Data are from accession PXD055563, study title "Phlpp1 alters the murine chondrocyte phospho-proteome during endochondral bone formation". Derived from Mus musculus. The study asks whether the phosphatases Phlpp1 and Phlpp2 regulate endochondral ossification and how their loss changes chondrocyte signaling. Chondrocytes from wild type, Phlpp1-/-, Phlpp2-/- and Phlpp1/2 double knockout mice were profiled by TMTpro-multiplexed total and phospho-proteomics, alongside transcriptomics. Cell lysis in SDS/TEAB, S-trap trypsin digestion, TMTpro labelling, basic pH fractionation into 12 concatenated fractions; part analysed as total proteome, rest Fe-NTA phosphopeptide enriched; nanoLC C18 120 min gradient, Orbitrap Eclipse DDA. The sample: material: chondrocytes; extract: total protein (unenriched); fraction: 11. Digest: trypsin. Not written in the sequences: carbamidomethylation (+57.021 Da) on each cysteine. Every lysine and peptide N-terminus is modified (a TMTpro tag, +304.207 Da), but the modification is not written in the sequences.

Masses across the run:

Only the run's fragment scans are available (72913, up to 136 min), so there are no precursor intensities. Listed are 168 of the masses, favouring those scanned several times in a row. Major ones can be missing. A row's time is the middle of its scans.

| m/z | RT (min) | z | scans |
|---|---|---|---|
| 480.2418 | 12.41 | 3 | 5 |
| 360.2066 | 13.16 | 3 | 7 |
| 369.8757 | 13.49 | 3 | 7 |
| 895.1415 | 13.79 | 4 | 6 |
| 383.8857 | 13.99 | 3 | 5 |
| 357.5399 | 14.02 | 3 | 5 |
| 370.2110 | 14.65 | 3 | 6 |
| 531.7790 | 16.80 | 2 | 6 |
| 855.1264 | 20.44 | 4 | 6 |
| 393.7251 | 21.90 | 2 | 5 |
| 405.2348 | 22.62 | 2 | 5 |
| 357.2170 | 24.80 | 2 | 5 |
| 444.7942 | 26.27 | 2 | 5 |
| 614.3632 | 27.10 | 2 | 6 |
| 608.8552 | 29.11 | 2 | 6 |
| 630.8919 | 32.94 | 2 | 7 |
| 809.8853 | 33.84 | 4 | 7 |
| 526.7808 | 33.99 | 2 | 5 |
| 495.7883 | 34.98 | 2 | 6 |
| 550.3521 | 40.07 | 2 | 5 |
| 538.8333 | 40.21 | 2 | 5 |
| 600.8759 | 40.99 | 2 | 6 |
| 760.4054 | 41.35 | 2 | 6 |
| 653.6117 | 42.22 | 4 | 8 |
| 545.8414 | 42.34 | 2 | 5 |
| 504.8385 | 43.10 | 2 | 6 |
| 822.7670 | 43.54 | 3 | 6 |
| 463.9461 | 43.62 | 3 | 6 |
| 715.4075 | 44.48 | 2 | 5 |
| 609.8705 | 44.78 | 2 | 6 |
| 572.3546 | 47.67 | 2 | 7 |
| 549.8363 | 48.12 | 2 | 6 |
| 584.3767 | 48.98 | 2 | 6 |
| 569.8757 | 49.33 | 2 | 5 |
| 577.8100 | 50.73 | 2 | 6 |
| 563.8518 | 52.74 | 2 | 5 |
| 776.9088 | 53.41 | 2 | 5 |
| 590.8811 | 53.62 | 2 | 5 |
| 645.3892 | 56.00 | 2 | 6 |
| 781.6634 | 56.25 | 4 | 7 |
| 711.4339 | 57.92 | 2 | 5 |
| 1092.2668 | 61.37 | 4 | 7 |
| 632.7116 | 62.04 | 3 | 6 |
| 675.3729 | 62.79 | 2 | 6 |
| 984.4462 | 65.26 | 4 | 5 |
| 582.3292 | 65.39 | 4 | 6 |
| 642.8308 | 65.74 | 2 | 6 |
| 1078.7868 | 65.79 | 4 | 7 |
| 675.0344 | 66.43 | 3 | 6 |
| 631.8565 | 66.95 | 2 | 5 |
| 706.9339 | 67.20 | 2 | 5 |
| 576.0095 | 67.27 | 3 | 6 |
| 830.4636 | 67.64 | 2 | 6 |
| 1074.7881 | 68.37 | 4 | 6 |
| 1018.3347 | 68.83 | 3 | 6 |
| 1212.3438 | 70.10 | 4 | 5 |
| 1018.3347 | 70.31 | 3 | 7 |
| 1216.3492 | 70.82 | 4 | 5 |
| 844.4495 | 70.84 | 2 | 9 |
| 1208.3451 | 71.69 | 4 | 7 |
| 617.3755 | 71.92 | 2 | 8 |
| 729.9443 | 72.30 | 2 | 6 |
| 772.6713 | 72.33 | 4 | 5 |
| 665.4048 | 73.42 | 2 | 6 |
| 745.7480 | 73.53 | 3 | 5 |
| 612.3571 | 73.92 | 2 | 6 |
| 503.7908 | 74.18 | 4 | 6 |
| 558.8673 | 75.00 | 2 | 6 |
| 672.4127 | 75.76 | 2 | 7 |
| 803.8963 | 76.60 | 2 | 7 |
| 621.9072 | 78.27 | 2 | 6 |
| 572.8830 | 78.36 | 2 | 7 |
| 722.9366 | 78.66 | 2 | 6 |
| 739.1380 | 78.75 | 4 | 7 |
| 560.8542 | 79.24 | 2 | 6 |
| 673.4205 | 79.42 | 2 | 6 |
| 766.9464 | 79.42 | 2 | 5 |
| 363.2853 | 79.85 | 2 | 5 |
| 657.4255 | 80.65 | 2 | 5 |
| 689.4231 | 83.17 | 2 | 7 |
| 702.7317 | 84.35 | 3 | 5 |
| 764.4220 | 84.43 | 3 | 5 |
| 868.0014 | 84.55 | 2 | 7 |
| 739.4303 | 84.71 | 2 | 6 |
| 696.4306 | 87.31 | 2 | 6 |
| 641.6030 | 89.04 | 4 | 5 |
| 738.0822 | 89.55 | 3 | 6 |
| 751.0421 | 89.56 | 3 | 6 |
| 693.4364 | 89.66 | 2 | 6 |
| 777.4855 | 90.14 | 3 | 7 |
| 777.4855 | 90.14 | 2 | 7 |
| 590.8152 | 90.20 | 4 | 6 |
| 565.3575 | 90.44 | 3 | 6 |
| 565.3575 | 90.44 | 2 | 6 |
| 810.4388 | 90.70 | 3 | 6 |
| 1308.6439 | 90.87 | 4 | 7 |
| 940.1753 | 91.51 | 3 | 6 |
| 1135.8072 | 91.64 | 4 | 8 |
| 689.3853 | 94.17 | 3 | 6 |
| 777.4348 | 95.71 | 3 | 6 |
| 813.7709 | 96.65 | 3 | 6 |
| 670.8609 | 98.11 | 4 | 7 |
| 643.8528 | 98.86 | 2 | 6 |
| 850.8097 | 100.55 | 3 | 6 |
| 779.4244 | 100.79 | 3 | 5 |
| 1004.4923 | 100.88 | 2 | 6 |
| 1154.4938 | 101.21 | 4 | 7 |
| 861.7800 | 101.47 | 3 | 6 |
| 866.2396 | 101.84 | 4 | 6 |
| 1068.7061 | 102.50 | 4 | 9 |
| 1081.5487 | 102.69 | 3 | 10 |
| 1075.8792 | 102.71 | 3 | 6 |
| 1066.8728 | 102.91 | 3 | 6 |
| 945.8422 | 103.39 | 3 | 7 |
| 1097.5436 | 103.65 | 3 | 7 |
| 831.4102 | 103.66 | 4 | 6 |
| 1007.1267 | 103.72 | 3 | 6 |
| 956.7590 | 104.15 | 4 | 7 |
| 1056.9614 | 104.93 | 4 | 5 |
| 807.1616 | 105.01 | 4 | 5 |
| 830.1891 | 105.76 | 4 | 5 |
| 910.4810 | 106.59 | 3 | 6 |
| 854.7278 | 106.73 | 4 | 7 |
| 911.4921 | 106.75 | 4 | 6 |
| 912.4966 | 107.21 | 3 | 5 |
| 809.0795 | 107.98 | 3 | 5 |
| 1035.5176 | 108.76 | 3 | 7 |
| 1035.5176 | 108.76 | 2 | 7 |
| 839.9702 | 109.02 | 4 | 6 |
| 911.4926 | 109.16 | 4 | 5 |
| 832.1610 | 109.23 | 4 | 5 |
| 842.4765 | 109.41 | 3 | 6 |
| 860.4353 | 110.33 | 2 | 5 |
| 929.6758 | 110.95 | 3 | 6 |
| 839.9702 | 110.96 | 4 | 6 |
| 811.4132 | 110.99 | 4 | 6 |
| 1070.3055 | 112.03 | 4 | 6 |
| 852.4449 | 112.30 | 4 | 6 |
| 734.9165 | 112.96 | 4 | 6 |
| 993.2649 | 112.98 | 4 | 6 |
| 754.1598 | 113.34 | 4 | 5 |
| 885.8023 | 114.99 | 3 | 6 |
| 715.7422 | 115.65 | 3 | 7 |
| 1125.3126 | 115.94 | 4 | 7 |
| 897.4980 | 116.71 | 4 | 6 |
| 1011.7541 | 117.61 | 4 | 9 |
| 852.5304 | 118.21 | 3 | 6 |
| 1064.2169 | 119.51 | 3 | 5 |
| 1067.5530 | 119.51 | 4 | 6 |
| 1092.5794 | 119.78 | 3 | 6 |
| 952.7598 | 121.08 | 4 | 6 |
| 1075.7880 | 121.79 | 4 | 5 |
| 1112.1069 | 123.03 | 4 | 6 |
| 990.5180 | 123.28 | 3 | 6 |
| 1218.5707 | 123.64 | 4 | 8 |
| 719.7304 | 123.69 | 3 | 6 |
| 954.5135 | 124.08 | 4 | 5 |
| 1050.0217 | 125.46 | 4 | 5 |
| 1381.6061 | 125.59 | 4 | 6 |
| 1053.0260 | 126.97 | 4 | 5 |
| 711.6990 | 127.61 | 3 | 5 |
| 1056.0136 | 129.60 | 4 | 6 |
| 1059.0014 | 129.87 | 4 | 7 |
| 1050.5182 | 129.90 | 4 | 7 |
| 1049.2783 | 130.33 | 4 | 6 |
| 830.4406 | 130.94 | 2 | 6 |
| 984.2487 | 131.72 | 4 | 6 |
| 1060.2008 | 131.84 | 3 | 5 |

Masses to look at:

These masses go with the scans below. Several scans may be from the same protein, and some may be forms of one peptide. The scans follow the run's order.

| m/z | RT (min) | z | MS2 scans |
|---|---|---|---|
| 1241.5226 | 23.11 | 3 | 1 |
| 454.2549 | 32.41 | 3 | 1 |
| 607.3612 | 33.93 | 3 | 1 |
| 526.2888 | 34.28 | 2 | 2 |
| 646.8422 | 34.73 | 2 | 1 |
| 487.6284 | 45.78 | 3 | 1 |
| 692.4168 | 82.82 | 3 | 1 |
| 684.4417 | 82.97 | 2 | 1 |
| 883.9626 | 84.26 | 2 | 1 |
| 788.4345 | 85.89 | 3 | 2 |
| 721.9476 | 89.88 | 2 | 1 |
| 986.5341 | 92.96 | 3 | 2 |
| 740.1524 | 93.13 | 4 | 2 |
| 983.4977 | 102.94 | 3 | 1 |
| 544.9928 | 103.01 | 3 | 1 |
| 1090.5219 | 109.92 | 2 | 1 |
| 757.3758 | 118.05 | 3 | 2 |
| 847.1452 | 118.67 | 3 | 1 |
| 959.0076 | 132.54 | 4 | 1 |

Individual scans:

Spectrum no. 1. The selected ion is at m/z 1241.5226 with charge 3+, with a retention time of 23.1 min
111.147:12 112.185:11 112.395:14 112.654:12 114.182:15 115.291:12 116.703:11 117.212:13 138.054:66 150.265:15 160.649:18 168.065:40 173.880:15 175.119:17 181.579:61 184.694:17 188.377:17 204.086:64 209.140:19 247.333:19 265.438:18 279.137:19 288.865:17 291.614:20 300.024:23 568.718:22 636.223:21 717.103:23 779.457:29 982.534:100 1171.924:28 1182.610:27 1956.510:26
Putative peptide: unknown

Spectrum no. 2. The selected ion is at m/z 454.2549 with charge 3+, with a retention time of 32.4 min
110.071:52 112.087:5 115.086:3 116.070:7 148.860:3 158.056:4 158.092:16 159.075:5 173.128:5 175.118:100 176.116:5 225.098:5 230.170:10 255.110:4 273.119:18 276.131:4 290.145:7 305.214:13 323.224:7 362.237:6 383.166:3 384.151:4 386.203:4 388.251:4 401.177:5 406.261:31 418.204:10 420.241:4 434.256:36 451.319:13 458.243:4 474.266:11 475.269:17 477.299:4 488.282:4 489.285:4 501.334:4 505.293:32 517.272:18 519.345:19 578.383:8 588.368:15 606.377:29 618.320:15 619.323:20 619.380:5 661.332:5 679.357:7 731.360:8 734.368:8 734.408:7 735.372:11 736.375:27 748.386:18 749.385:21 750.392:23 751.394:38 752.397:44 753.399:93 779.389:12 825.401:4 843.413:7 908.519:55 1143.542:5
Putative peptide: TLSHTVQDR
Assignment confidence: near certain, 99%
Fragment annotation: 175.118 [y1 +R], 290.145 [y2 +D], 418.204 [y3 +Q], 517.272 [y4 +V], 618.320 [y5 +T], 406.261 [b1 +T], 519.345 [b2 +L], 606.377 [b3 +S], 158.092 [y1-NH3], 273.119 [y2-NH3], 401.177 [y3-NH3], 501.334 [b2-H2O], 588.368 [b3-H2O], 578.383 [a3], 110.071 [imm(H)], 112.087 [imm(R-NH3)], 305.214 [tag ion]

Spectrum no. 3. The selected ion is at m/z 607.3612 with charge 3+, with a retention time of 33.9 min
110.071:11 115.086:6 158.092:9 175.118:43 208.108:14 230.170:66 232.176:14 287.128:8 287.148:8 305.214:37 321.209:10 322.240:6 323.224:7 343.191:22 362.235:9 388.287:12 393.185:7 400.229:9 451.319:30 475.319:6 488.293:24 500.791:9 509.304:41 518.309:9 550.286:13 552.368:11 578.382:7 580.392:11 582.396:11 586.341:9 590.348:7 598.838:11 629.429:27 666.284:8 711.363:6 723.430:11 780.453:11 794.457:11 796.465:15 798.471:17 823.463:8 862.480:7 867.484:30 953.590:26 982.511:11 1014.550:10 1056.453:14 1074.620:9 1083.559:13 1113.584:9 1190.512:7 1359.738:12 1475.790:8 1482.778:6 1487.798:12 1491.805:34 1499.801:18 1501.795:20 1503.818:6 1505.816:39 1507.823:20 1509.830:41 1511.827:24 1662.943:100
Putative peptide: KTDSGGNTK
Assignment confidence: very likely, 90%
Fragment annotation: 451.319 [y1 +K], 552.368 [y2 +T], 723.430 [y4 +GN], 780.453 [y5 +G], 867.484 [y6 +S], 982.511 [y7 +D], 1083.559 [y8 +T], 953.590 [b3 +KTD], 305.214 [tag ion]

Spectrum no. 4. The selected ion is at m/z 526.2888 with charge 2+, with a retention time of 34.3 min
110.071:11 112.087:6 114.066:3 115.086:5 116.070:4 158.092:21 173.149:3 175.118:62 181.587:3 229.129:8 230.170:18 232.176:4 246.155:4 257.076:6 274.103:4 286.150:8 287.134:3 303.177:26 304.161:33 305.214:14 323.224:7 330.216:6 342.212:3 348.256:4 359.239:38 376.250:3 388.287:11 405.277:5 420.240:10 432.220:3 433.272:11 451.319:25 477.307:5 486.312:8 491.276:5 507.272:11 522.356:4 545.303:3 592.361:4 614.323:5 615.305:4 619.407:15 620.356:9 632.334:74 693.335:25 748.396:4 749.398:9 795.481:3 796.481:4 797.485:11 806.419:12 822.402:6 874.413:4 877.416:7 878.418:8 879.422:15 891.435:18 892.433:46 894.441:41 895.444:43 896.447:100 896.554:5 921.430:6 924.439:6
Putative peptide: DSLEGAR
Assignment confidence: very likely, 90%
Close rivals: DSADLAR - long shot, 10%
Different peptides fit this precursor.
Fragment annotation, taking the likeliest candidate: 175.118 [y1 +R], 246.155 [y2 +A], 303.177 [y3 +G], 432.220 [y4 +E], 545.303 [y5 +L], 632.334 [y6 +S], 420.240 [b1 +D], 507.272 [b2 +S], 620.356 [b3 +L], 749.398 [b4 +E], 806.419 [b5 +G], 158.092 [y1-NH3], 229.129 [y2-NH3], 286.150 [y3-NH3], 614.323 [y6-H2O], 615.305 [y6-NH3], 592.361 [a3], 112.087 [imm(R-NH3)], 305.214 [tag ion]

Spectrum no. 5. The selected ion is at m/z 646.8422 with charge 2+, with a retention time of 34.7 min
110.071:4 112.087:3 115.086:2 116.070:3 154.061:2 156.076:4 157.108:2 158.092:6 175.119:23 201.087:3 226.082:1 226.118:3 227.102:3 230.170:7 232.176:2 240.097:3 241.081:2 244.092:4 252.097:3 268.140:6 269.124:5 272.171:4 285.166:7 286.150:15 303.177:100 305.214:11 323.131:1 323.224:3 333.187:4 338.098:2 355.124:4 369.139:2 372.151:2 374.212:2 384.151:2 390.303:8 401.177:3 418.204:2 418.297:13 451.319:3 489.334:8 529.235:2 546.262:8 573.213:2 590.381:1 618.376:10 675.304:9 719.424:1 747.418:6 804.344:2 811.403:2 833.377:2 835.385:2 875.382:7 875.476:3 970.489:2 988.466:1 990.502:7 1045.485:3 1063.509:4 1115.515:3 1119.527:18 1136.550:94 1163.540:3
Putative peptide: IAEEQDQR
Assignment confidence: near certain, 99%
Fragment annotation: 175.119 [y1 +R], 303.177 [y2 +Q], 418.204 [y3 +D], 546.262 [y4 +Q], 675.304 [y5 +E], 804.344 [y6 +E], 875.382 [y7 +A], 418.297 [b1 +I], 489.334 [b2 +A], 618.376 [b3 +E], 747.418 [b4 +E], 875.476 [b5 +Q], 990.502 [b6 +D], 157.108 [y1-H2O], 158.092 [y1-NH3], 285.166 [y2-H2O], 286.150 [y2-NH3], 401.177 [y3-NH3], 529.235 [y4-NH3], 390.303 [a1], 590.381 [a3], 719.424 [a4], 201.087 [int. AE], 244.092 [int. QD], 372.151 [int. QDQ], 112.087 [imm(R-NH3)], 305.214 [tag ion]

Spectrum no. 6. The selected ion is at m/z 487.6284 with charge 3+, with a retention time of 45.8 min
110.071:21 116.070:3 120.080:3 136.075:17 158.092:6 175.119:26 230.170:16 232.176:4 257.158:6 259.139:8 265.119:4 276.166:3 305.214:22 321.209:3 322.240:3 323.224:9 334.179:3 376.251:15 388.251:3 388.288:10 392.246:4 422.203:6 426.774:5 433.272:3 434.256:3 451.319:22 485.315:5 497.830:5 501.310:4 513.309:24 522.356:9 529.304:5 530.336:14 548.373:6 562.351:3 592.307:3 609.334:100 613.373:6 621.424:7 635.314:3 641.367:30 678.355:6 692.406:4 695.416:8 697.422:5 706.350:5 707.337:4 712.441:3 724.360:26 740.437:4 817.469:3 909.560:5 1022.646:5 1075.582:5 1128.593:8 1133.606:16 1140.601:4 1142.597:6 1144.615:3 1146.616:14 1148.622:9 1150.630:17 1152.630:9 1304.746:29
Putative peptide: KN(+0.98)GLYTR
Assignment confidence: near certain, 99%
Fragment annotation: 175.119 [y1 +R], 276.166 [y2 +T], 609.334 [y5 +GLY], 724.360 [y6 +N(+0.98)], 426.774 [b2 2+ +KN(+0.98)], 909.560 [b3 +G], 1022.646 [b4 +L], 158.092 [y1-NH3], 259.139 [y2-NH3], 422.203 [y3-NH3], 592.307 [y5-NH3], 706.350 [y6-H2O], 707.337 [y6-NH3], 136.075 [imm(Y)], 305.214 [tag ion]

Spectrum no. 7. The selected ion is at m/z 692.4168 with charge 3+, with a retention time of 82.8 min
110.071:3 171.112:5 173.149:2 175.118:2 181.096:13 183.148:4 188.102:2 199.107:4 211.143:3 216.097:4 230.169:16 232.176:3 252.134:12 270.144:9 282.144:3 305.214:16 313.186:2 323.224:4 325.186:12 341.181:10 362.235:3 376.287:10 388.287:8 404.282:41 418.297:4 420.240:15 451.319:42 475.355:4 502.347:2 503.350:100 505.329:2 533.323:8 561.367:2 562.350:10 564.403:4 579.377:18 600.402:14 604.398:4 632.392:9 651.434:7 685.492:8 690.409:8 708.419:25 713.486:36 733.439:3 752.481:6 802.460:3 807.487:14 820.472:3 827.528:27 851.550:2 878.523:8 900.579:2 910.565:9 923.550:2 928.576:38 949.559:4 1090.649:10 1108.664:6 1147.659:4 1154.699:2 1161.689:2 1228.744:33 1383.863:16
Putative peptide: VVPINTPTAAVEQK
Assignment confidence: near certain, 99%
Fragment annotation: 451.319 [y1 +K], 579.377 [y2 +Q], 708.419 [y3 +E], 807.487 [y4 +V], 878.523 [y5 +A], 949.559 [y6 +A], 1147.659 [y8 +PT], 404.282 [b1 +V], 503.350 [b2 +V], 600.402 [b3 +P], 713.486 [b4 +I], 827.528 [b5 +N], 928.576 [b6 +T], 561.367 [y2-H2O], 562.350 [y2-NH3], 690.409 [y3-H2O], 910.565 [b6-H2O], 1108.664 [b8-H2O], 376.287 [a1], 475.355 [a2], 685.492 [a4], 900.579 [a6], 171.112 [int. AV], 181.096 [int. TP-H2O], 183.148 [int. PI-CO], 188.102 [int. NT-CO], 199.107 [int. TP], 211.143 [int. PI], 216.097 [int. NT], 252.134 [int. PTA-H2O], 270.144 [int. PTA], 325.186 [int. PIN], 341.181 [int. PTAA], 305.214 [tag ion]
Looks chimeric with: DLVTSLK, charge 2, m/z 692.44; its peaks: 533.323 [b2], 564.403 [y2], 632.392 [b3], 651.434 [y3], 733.439 [b4], 752.481 [y4], 820.472 [b5], 851.550 [y5]

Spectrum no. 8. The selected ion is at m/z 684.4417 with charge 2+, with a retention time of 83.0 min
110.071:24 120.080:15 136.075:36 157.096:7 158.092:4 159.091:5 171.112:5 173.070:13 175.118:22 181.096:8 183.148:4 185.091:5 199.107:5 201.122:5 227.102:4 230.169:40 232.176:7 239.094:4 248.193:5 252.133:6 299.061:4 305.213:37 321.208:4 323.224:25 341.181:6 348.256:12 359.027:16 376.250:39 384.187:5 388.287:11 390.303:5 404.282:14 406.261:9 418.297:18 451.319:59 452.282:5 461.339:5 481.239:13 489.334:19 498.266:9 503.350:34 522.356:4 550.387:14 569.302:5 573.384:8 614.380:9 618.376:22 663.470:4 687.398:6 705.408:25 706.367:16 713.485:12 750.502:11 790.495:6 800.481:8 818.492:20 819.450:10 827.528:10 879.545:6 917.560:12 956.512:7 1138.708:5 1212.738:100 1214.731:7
Putative peptide: AIESLVK
Assignment confidence: near certain, 99%
Fragment annotation: 451.319 [y1 +K], 550.387 [y2 +V], 663.470 [y3 +L], 750.502 [y4 +S], 879.545 [y5 +E], 376.250 [b1 +A], 489.334 [b2 +I], 618.376 [b3 +E], 705.408 [b4 +S], 818.492 [b5 +L], 917.560 [b6 +V], 687.398 [b4-H2O], 800.481 [b5-H2O], 348.256 [a1], 461.339 [a2], 790.495 [a5], 305.213 [tag ion]

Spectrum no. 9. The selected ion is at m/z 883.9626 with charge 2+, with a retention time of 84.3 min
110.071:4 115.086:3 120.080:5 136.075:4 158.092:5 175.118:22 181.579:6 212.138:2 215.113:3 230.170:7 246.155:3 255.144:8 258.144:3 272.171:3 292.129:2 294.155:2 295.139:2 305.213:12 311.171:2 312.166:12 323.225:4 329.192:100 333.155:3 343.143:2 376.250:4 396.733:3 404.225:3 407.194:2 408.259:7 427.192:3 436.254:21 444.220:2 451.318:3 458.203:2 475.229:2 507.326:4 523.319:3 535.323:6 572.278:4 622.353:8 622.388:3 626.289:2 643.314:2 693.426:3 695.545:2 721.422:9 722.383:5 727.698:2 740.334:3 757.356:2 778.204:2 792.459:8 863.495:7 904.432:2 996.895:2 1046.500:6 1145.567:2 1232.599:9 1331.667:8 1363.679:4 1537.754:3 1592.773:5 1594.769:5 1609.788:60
Putative peptide: MVSVAAFNAAGDGPR
Assignment confidence: near certain, 99%
Fragment annotation: 175.118 [y1 +R], 272.171 [y2 +P], 329.192 [y3 +G], 444.220 [y4 +D], 572.278 [y6 +AG], 643.314 [y7 +A], 757.356 [y8 +N], 904.432 [y9 +F], 1046.500 [y11 +AA], 1145.567 [y12 +V], 1232.599 [y13 +S], 1331.667 [y14 +V], 436.254 [b1 +M], 535.323 [b2 +V], 622.353 [b3 +S], 721.422 [b4 +V], 792.459 [b5 +A], 863.495 [b6 +A], 158.092 [y1-NH3], 255.144 [y2-NH3], 312.166 [y3-NH3], 427.192 [y4-NH3], 626.289 [y7-NH3], 740.334 [y8-NH3], 408.259 [a1], 507.326 [a2], 693.426 [a4], 258.144 [int. SVA], 333.155 [int. AFN], 120.080 [imm(F)], 305.213 [tag ion]

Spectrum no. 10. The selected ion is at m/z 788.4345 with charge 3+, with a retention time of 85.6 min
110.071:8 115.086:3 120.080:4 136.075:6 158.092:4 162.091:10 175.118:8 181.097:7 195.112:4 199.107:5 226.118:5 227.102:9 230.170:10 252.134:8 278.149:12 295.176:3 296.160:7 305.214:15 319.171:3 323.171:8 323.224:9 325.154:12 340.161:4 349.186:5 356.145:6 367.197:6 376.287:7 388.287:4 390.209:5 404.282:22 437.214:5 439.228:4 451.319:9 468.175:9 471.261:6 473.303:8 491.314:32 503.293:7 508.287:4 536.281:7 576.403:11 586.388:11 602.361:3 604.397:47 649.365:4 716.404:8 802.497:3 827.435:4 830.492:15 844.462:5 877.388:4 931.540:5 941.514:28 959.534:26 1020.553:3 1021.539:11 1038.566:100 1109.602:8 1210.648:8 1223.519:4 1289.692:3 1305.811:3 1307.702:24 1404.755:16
Putative peptide: VSLPEEPPTAPPQNVIASGR
Assignment confidence: near certain, 99%
Fragment annotation: 175.118 [y1 +R], 319.171 [y3 +SG], 390.209 [y4 +A], 503.293 [y5 +I], 602.361 [y6 +V], 716.404 [y7 +N], 844.462 [y8 +Q], 941.514 [y9 +P], 471.261 [y9 2+], 1038.566 [y10 +P], 1109.602 [y11 +A], 1210.648 [y12 +T], 1307.702 [y13 +P], 1404.755 [y14 +P], 404.282 [b1 +V], 491.314 [b2 +S], 604.397 [b3 +L], 830.492 [b5 +PE], 959.534 [b6 +E], 158.092 [y1-NH3], 827.435 [y8-NH3], 1020.553 [y10-H2O], 1021.539 [y10-NH3], 1289.692 [y13-H2O], 473.303 [b2-H2O], 586.388 [b3-H2O], 376.287 [a1], 576.403 [a3], 802.497 [a5], 931.540 [a6], 181.097 [int. PT-H2O], 195.112 [int. PP], 199.107 [int. PT], 226.118 [int. PQ], 227.102 [int. PE], 278.149 [int. PPT-H2O], 296.160 [int. PPT], 323.171 [int. PPQ], 340.161 [int. PQN], 356.145 [int. PEE], 367.197 [int. PPTA], 437.214 [int. PPQN], 439.228 [int. PQNV], 536.281 [int. PPQNV], 649.365 [int. PPQNVI], 305.214 [tag ion]

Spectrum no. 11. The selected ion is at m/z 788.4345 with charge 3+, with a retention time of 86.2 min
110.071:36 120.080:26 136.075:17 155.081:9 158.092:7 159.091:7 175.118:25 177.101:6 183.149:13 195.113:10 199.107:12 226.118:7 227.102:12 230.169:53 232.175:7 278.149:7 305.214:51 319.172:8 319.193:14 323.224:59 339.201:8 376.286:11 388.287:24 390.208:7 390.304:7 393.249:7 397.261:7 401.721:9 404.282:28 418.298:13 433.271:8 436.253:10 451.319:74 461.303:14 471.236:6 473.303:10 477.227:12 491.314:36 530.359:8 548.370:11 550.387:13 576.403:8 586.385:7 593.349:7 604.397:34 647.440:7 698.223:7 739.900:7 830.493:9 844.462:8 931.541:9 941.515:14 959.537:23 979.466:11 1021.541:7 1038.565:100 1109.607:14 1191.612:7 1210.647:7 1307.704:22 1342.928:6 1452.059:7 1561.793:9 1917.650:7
The same precursor as scan 10. Shared peaks include scan 10's y3, y4, y8, y9, y10, y11, y12 and y13.
Putative peptide: VSLPEEPPTAPPQNVIASGR
Assignment confidence: near certain, 99%
Fragment annotation: 175.118 [y1 +R], 319.172 [y3 +SG], 390.208 [y4 +A], 844.462 [y8], 941.515 [y9 +P], 1038.565 [y10 +P], 1109.607 [y11 +A], 1210.647 [y12 +T], 1307.704 [y13 +P], 404.282 [b1 +V], 491.314 [b2 +S], 604.397 [b3 +L], 830.493 [b5 +PE], 959.537 [b6 +E], 158.092 [y1-NH3], 1021.541 [y10-NH3], 473.303 [b2-H2O], 586.385 [b3-H2O], 376.286 [a1], 576.403 [a3], 931.541 [a6], 305.214 [tag ion]

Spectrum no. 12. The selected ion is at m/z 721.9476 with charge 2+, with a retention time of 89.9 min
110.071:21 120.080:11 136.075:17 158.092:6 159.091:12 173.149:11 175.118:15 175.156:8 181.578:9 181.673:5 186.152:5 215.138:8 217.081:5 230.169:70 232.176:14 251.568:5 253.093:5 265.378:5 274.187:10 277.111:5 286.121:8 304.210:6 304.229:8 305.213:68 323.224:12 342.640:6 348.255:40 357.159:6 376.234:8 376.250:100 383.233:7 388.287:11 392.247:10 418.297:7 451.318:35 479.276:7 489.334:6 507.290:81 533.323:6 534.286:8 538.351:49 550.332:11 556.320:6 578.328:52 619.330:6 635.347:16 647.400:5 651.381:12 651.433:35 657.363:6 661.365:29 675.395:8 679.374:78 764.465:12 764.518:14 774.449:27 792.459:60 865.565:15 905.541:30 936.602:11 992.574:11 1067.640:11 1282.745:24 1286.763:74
Putative peptide: AMATLLSK
Assignment confidence: near certain, 99%
Fragment annotation: 451.318 [y1 +K], 538.351 [y2 +S], 651.433 [y3 +L], 764.518 [y4 +L], 865.565 [y5 +T], 936.602 [y6 +A], 1067.640 [y7 +M], 376.250 [b1 +A], 507.290 [b2 +M], 578.328 [b3 +A], 679.374 [b4 +T], 792.459 [b5 +L], 905.541 [b6 +L], 992.574 [b7 +S], 661.365 [b4-H2O], 774.449 [b5-H2O], 348.255 [a1], 550.332 [a3], 651.381 [a4], 764.465 [a5], 215.138 [int. TL], 305.213 [tag ion]

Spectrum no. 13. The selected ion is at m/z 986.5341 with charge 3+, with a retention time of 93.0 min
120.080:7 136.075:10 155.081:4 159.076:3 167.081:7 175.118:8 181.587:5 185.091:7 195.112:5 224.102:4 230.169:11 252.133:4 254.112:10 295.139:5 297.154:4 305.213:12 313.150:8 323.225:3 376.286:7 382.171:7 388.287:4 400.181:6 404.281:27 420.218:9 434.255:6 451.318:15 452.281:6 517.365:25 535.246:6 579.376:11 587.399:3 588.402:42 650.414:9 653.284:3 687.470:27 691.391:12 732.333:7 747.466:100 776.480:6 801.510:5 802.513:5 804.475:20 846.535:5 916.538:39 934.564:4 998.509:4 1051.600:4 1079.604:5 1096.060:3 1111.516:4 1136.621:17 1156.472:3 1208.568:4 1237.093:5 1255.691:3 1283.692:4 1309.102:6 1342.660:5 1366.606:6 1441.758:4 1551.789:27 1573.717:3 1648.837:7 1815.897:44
Putative peptide: VIAVNDYGFGTPSSPSQSVPAQK
Assignment confidence: near certain, 99%
Fragment annotation: 451.318 [y1 +K], 579.376 [y2 +Q], 650.414 [y3 +A], 747.466 [y4 +P], 846.535 [y5 +V], 404.281 [b1 +V], 517.365 [b2 +I], 588.402 [b3 +A], 687.470 [b4 +V], 801.510 [b5 +N], 916.538 [b6 +D], 1079.604 [b7 +Y], 1136.621 [b8 +G], 1283.692 [b9 +F], 1441.758 [b11 +GT], 376.286 [a1], 1051.600 [a7], 1255.691 [a9], 159.076 [int. GT], 167.081 [int. PS-H2O], 185.091 [int. PS], 295.139 [int. PSQ-H2O], 297.154 [int. PAQ], 313.150 [int. PSQ], 400.181 [int. AVND], 120.080 [imm(F)], 136.075 [imm(Y)], 305.213 [tag ion]

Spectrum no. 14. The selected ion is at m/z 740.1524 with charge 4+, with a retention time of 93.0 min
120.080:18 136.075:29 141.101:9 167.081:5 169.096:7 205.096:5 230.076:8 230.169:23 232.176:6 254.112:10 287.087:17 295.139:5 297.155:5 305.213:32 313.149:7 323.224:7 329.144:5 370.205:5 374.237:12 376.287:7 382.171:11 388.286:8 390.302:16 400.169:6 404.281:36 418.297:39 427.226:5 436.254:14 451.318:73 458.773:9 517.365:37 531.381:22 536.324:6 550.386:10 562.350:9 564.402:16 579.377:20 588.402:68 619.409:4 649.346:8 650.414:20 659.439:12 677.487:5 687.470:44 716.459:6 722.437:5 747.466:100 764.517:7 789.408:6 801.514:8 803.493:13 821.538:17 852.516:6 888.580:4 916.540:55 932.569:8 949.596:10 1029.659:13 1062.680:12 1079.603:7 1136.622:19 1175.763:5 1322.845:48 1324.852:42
Same neutral mass as scan 13, at another charge and at about the same time. The peaks in common include scan 13's b5, b6, b7, b8, y1, y2, y3 and y4.
Putative peptide: VIAVNDYGFGTPSSPSQSVPAQK
Assignment confidence: near certain, 99%
Fragment annotation: 451.318 [y1 +K], 579.377 [y2 +Q], 650.414 [y3 +A], 747.466 [y4 +P], 374.237 [y4 2+], 404.281 [b1 +V], 517.365 [b2 +I], 588.402 [b3 +A], 687.470 [b4 +V], 801.514 [b5 +N], 916.540 [b6 +D], 1079.603 [b7 +Y], 1136.622 [b8 +G], 562.350 [y2-NH3], 458.773 [y6-NH3 2+], 376.287 [a1], 141.101 [int. PA-CO], 169.096 [int. PA], 205.096 [int. GF], 230.076 [int. ND], 295.139 [int. PSQ-H2O], 297.155 [int. PAQ], 313.149 [int. PSQ], 329.144 [int. VND], 120.080 [imm(F)], 136.075 [imm(Y)], 305.213 [tag ion]

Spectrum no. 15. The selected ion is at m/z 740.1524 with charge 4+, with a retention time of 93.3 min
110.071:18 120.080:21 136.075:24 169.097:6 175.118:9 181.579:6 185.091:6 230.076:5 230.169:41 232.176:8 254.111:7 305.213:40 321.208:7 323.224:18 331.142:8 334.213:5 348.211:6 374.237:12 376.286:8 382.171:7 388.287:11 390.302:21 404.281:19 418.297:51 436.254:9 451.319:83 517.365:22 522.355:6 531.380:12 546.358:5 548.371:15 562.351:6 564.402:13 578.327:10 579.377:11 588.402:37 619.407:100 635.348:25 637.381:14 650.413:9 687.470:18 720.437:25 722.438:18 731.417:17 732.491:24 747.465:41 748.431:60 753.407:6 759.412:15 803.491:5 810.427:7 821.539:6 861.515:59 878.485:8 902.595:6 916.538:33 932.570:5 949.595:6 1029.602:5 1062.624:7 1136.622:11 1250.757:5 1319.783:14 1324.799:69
Same precursor as scan 14 and at about the same time. Recurring here: scan 14's b4, b6, b8, y1, y2, y3, y4 and y4 2+.
Putative peptide: VIAVNDYGFGTPSSPSQSVPAQK
Assignment confidence: very likely, 90%
Fragment annotation: 451.319 [y1 +K], 579.377 [y2 +Q], 650.413 [y3 +A], 747.465 [y4 +P], 374.237 [y4 2+], 404.281 [b1 +V], 517.365 [b2 +I], 588.402 [b3 +A], 687.470 [b4 +V], 916.538 [b6 +ND], 1136.622 [b8 +YG], 562.351 [y2-NH3], 376.286 [a1], 120.080 [imm(F)], 136.075 [imm(Y)], 305.213 [tag ion]

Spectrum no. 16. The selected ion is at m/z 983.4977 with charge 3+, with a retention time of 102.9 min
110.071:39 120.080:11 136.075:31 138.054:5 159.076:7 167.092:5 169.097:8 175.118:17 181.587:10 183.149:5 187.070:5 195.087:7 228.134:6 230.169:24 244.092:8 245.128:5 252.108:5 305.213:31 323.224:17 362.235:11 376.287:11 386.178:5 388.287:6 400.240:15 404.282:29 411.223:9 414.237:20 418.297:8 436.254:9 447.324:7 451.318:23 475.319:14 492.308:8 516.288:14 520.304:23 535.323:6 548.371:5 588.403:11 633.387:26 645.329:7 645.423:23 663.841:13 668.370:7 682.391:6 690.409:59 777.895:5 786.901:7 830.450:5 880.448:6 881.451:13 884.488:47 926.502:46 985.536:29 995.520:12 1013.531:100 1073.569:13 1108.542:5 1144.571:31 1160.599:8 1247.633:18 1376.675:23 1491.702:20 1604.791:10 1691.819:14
Putative peptide: SGALGHGEMLSLDESSFPALELNNR
Assignment confidence: near certain, 99%
Fragment annotation: 175.118 [y1 +R], 516.288 [y4 +LNN], 645.329 [y5 +E], 926.502 [y8 +PAL], 1073.569 [y9 +F], 1160.599 [y10 +S], 1247.633 [y11 +S], 1376.675 [y12 +E], 1491.702 [y13 +D], 1604.791 [y14 +L], 1691.819 [y15 +S], 520.304 [b3 +SGA], 633.387 [b4 +L], 690.409 [b5 +G], 414.237 [b6 2+ +H], 884.488 [b7 +G], 1013.531 [b8 +E], 1144.571 [b9 +M], 786.901 [b13 2+], 386.178 [y3-NH3], 995.520 [b8-H2O], 663.841 [b11-H2O 2+], 777.895 [b13-H2O 2+], 492.308 [a3], 985.536 [a8], 159.076 [int. GE-CO], 167.092 [int. GH-CO], 169.097 [int. PA], 187.070 [int. GE], 195.087 [int. GH], 228.134 [int. LN], 245.128 [int. FP], 252.108 [int. GHG], 411.223 [int. PALE], 110.071 [imm(H)], 120.080 [imm(F)], 305.213 [tag ion]

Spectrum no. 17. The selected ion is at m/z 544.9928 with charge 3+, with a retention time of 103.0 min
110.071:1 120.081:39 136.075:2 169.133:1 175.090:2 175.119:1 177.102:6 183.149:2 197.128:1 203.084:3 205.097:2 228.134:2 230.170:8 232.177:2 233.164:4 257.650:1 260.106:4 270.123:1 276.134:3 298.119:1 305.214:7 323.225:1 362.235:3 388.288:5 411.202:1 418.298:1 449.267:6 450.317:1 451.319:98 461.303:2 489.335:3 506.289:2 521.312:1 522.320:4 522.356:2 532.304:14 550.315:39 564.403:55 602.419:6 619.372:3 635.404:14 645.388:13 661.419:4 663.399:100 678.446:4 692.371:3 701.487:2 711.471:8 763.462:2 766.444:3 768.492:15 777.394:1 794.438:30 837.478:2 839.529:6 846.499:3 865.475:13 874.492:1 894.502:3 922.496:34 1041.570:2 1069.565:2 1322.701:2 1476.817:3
Putative peptide: GSTLMAGFLK
Assignment confidence: near certain, 99%
Fragment annotation: 451.319 [y1 +K], 564.403 [y2 +L], 711.471 [y3 +F], 768.492 [y4 +G], 839.529 [y5 +A], 362.235 [b1 +G], 449.267 [b2 +S], 550.315 [b3 +T], 663.399 [b4 +L], 794.438 [b5 +M], 865.475 [b6 +A], 922.496 [b7 +G], 1069.565 [b8 +F], 532.304 [b3-H2O], 645.388 [b4-H2O], 522.320 [a3], 635.404 [a4], 766.444 [a5], 837.478 [a6], 894.502 [a7], 1041.570 [a8], 175.090 [int. MA-CO], 177.102 [int. GF-CO], 203.084 [int. MA], 205.097 [int. GF], 260.106 [int. MAG], 276.134 [int. AGF], 120.081 [imm(F)], 305.214 [tag ion]

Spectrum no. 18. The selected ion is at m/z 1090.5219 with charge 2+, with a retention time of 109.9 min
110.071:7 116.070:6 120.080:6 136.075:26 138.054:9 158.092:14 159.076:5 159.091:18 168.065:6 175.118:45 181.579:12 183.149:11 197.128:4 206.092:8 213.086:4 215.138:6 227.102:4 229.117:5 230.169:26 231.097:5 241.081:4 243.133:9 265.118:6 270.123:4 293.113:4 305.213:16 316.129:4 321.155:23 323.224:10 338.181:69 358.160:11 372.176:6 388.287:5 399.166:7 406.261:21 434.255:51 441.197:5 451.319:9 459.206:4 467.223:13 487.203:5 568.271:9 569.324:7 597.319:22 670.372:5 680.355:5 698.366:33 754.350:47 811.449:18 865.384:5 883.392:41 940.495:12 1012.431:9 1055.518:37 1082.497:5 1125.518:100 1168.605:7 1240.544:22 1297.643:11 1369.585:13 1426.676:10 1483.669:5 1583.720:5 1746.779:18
Putative peptide: EYTIEDLEEWTEYR
Assignment confidence: near certain, 99%
Fragment annotation: 175.118 [y1 +R], 338.181 [y2 +Y], 467.223 [y3 +E], 568.271 [y4 +T], 754.350 [y5 +W], 883.392 [y6 +E], 1012.431 [y7 +E], 1125.518 [y8 +L], 1240.544 [y9 +D], 1369.585 [y10 +E], 1583.720 [y12 +TI], 1746.779 [y13 +Y], 434.255 [b1 +E], 597.319 [b2 +Y], 698.366 [b3 +T], 811.449 [b4 +I], 940.495 [b5 +E], 1055.518 [b6 +D], 1168.605 [b7 +L], 1297.643 [b8 +E], 1426.676 [b9 +E], 158.092 [y1-NH3], 321.155 [y2-NH3], 865.384 [y6-H2O], 680.355 [b3-H2O], 406.261 [a1], 569.324 [a2], 670.372 [a3], 197.128 [int. TI-H2O], 213.086 [int. TE-H2O], 215.138 [int. TI], 229.117 [int. DL], 231.097 [int. TE], 243.133 [int. IE], 265.118 [int. YT], 293.113 [int. EY], 316.129 [int. EW], 358.160 [int. IED], 372.176 [int. LEE], 459.206 [int. TIED], 487.203 [int. EDLE], 136.075 [imm(Y)], 159.091 [imm(W)], 305.213 [tag ion]

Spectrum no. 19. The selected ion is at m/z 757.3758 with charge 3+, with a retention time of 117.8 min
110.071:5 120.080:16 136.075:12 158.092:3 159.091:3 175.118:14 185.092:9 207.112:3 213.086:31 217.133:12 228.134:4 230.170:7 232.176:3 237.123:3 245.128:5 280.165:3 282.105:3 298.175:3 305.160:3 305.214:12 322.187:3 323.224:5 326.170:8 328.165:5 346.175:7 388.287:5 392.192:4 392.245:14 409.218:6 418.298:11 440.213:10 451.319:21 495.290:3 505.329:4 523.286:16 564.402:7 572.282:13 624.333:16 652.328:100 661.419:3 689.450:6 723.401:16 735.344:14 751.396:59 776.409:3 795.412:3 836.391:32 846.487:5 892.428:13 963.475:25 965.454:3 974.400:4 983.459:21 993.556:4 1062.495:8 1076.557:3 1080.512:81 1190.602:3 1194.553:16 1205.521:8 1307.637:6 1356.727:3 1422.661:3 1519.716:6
Putative peptide: SMEVPDLNPFTYYSFR
Assignment confidence: near certain, 99%
Fragment annotation: 175.118 [y1 +R], 322.187 [y2 +F], 409.218 [y3 +S], 572.282 [y4 +Y], 735.344 [y5 +Y], 836.391 [y6 +T], 983.459 [y7 +F], 1080.512 [y8 +P], 1194.553 [y9 +N], 1307.637 [y10 +L], 1422.661 [y11 +D], 1519.716 [y12 +P], 392.245 [b1 +S], 523.286 [b2 +M], 652.328 [b3 +E], 751.396 [b4 +V], 963.475 [b6 +PD], 1076.557 [b7 +L], 1190.602 [b8 +N], 158.092 [y1-NH3], 305.160 [y2-NH3], 392.192 [y3-NH3], 965.454 [y7-H2O], 1062.495 [y8-H2O], 495.290 [a2], 624.333 [a3], 723.401 [a4], 185.092 [int. PD-CO], 213.086 [int. PD], 217.133 [int. PF-CO], 228.134 [int. LN], 245.128 [int. PF], 326.170 [int. EVP], 328.165 [int. PFT-H2O], 346.175 [int. PFT], 440.213 [int. PDLN], 120.080 [imm(F)], 136.075 [imm(Y)], 305.214 [tag ion]

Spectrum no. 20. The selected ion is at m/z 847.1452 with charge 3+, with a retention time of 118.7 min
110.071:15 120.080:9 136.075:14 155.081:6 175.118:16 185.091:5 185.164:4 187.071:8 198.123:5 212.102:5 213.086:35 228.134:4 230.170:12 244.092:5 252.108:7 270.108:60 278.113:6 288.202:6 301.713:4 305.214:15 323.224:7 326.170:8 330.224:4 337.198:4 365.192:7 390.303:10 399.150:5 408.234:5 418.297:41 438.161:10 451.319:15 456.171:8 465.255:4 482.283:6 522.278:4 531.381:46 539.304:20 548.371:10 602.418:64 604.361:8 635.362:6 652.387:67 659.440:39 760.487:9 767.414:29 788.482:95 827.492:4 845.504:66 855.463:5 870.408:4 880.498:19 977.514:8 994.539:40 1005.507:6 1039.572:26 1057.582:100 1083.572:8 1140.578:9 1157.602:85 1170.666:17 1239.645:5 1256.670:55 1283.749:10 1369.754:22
Putative peptide: LLAGEGPDLLVYNLDLGGHLR
Assignment confidence: near certain, 99%
Fragment annotation: 175.118 [y1 +R], 288.202 [y2 +L], 482.283 [y4 +GH], 539.304 [y5 +G], 652.387 [y6 +L], 767.414 [y7 +D], 880.498 [y8 +L], 994.539 [y9 +N], 1157.602 [y10 +Y], 1256.670 [y11 +V], 1369.754 [y12 +L], 418.297 [b1 +L], 531.381 [b2 +L], 602.418 [b3 +A], 659.440 [b4 +G], 788.482 [b5 +E], 845.504 [b6 +G], 1057.582 [b8 +PD], 1170.666 [b9 +L], 1283.749 [b10 +L], 408.234 [y3-NH3], 465.255 [y4-NH3], 522.278 [y5-NH3], 635.362 [y6-NH3], 977.514 [y9-NH3], 1140.578 [y10-NH3], 1239.645 [y11-NH3], 827.492 [b6-H2O], 1039.572 [b8-H2O], 390.303 [a1], 760.487 [a5], 155.081 [int. GP], 185.091 [int. PD-CO], 187.071 [int. GE], 213.086 [int. PD], 228.134 [int. NL], 244.092 [int. GEG], 252.108 [int. GGH], 270.108 [int. GPD], 278.113 [int. YN], 326.170 [int. PDL], 365.192 [int. LGGH], 399.150 [int. EGPD], 110.071 [imm(H)], 136.075 [imm(Y)], 305.214 [tag ion]

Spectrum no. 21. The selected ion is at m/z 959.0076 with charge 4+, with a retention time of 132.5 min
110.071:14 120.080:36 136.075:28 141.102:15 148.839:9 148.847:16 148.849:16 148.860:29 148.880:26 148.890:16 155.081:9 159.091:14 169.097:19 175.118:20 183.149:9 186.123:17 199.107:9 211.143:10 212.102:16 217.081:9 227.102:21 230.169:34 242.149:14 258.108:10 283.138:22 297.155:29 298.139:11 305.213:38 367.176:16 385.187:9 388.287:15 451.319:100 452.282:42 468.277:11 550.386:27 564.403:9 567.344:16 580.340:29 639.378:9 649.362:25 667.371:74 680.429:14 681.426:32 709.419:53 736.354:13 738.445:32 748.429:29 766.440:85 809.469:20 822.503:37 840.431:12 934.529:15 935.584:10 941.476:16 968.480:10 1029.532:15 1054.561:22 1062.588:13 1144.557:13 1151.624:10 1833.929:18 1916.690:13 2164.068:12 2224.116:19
Putative peptide: YVLEM(+15.99)SENNAPWTILLASVDPEATSVMVK isolated at M+1
Assignment confidence: very likely, 85%
Fragment annotation: 451.319 [y1 +K], 550.386 [y2 +V], 681.426 [y3 +M], 468.277 [b1 +Y], 567.344 [b2 +V], 680.429 [b3 +L], 809.469 [b4 +E], 1151.624 [y8-NH3], 136.075 [imm(Y)], 159.091 [imm(W)], 305.213 [tag ion]

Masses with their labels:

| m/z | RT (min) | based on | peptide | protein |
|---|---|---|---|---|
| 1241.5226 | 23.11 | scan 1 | unknown | - |
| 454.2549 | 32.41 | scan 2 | TLSHTVQDR | Sdk2 |
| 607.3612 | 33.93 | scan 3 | KTDSGGNTK | Sdk2 |
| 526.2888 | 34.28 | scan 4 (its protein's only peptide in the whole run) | DSLEGAR | Dolk (rests on one peptide) |
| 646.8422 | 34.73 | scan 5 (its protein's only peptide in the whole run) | IAEEQDQR | Suco (rests on one peptide) |
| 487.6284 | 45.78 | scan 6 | KN(+0.98)GLYTR | Sdk2 |
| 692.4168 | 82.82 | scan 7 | VVPINTPTAAVEQK | Wdr6 |
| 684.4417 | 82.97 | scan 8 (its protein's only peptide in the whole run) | AIESLVK | Smad4 (rests on one peptide) |
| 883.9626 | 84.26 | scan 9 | MVSVAAFNAAGDGPR | Sdk2 |
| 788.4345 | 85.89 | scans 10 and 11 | VSLPEEPPTAPPQNVIASGR | Sdk2 |
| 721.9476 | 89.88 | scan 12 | AMATLLSK | Slc12a2 |
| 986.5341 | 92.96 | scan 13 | VIAVNDYGFGTPSSPSQSVPAQK | Sdk2 |
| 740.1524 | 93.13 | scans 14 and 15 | VIAVNDYGFGTPSSPSQSVPAQK | Sdk2 |
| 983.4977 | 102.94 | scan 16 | SGALGHGEMLSLDESSFPALELNNR | Sdk2 |
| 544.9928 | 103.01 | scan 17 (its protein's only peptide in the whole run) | GSTLMAGFLK | Slc5a3 (rests on one peptide) |
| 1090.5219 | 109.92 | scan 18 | EYTIEDLEEWTEYR | Sdk2 |
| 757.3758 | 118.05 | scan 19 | SMEVPDLNPFTYYSFR | Sdk2 |
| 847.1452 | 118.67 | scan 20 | LLAGEGPDLLVYNLDLGGHLR | Wdr6 |
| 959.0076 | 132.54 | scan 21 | YVLEM(+15.99)SENNAPWTILLASVDPEATSVMVK isolated at M+1 | Sdk2 |

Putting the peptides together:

- Scans 2, 3, 6, 9, 10, 11, 13, 14, 15, 16, 18, 19 and 21: 10 peptides of Protein sidekick-2 (Sdk2, Q6V4S5). These scans cover residues 629-657, 687-706, 1059-1074, 1151-1159, 1163-1176, 1701-1715, 1904-1926, 1967-2000 and 2011-2017 of its 2176 residues.
- Scans 7 and 20: 2 peptides of tRNA (34-2'-O)-methyltransferase regulator WDR6 (Wdr6, Q99ME2). These scans cover residues 31-51 and 419-432 of its 1125 residues.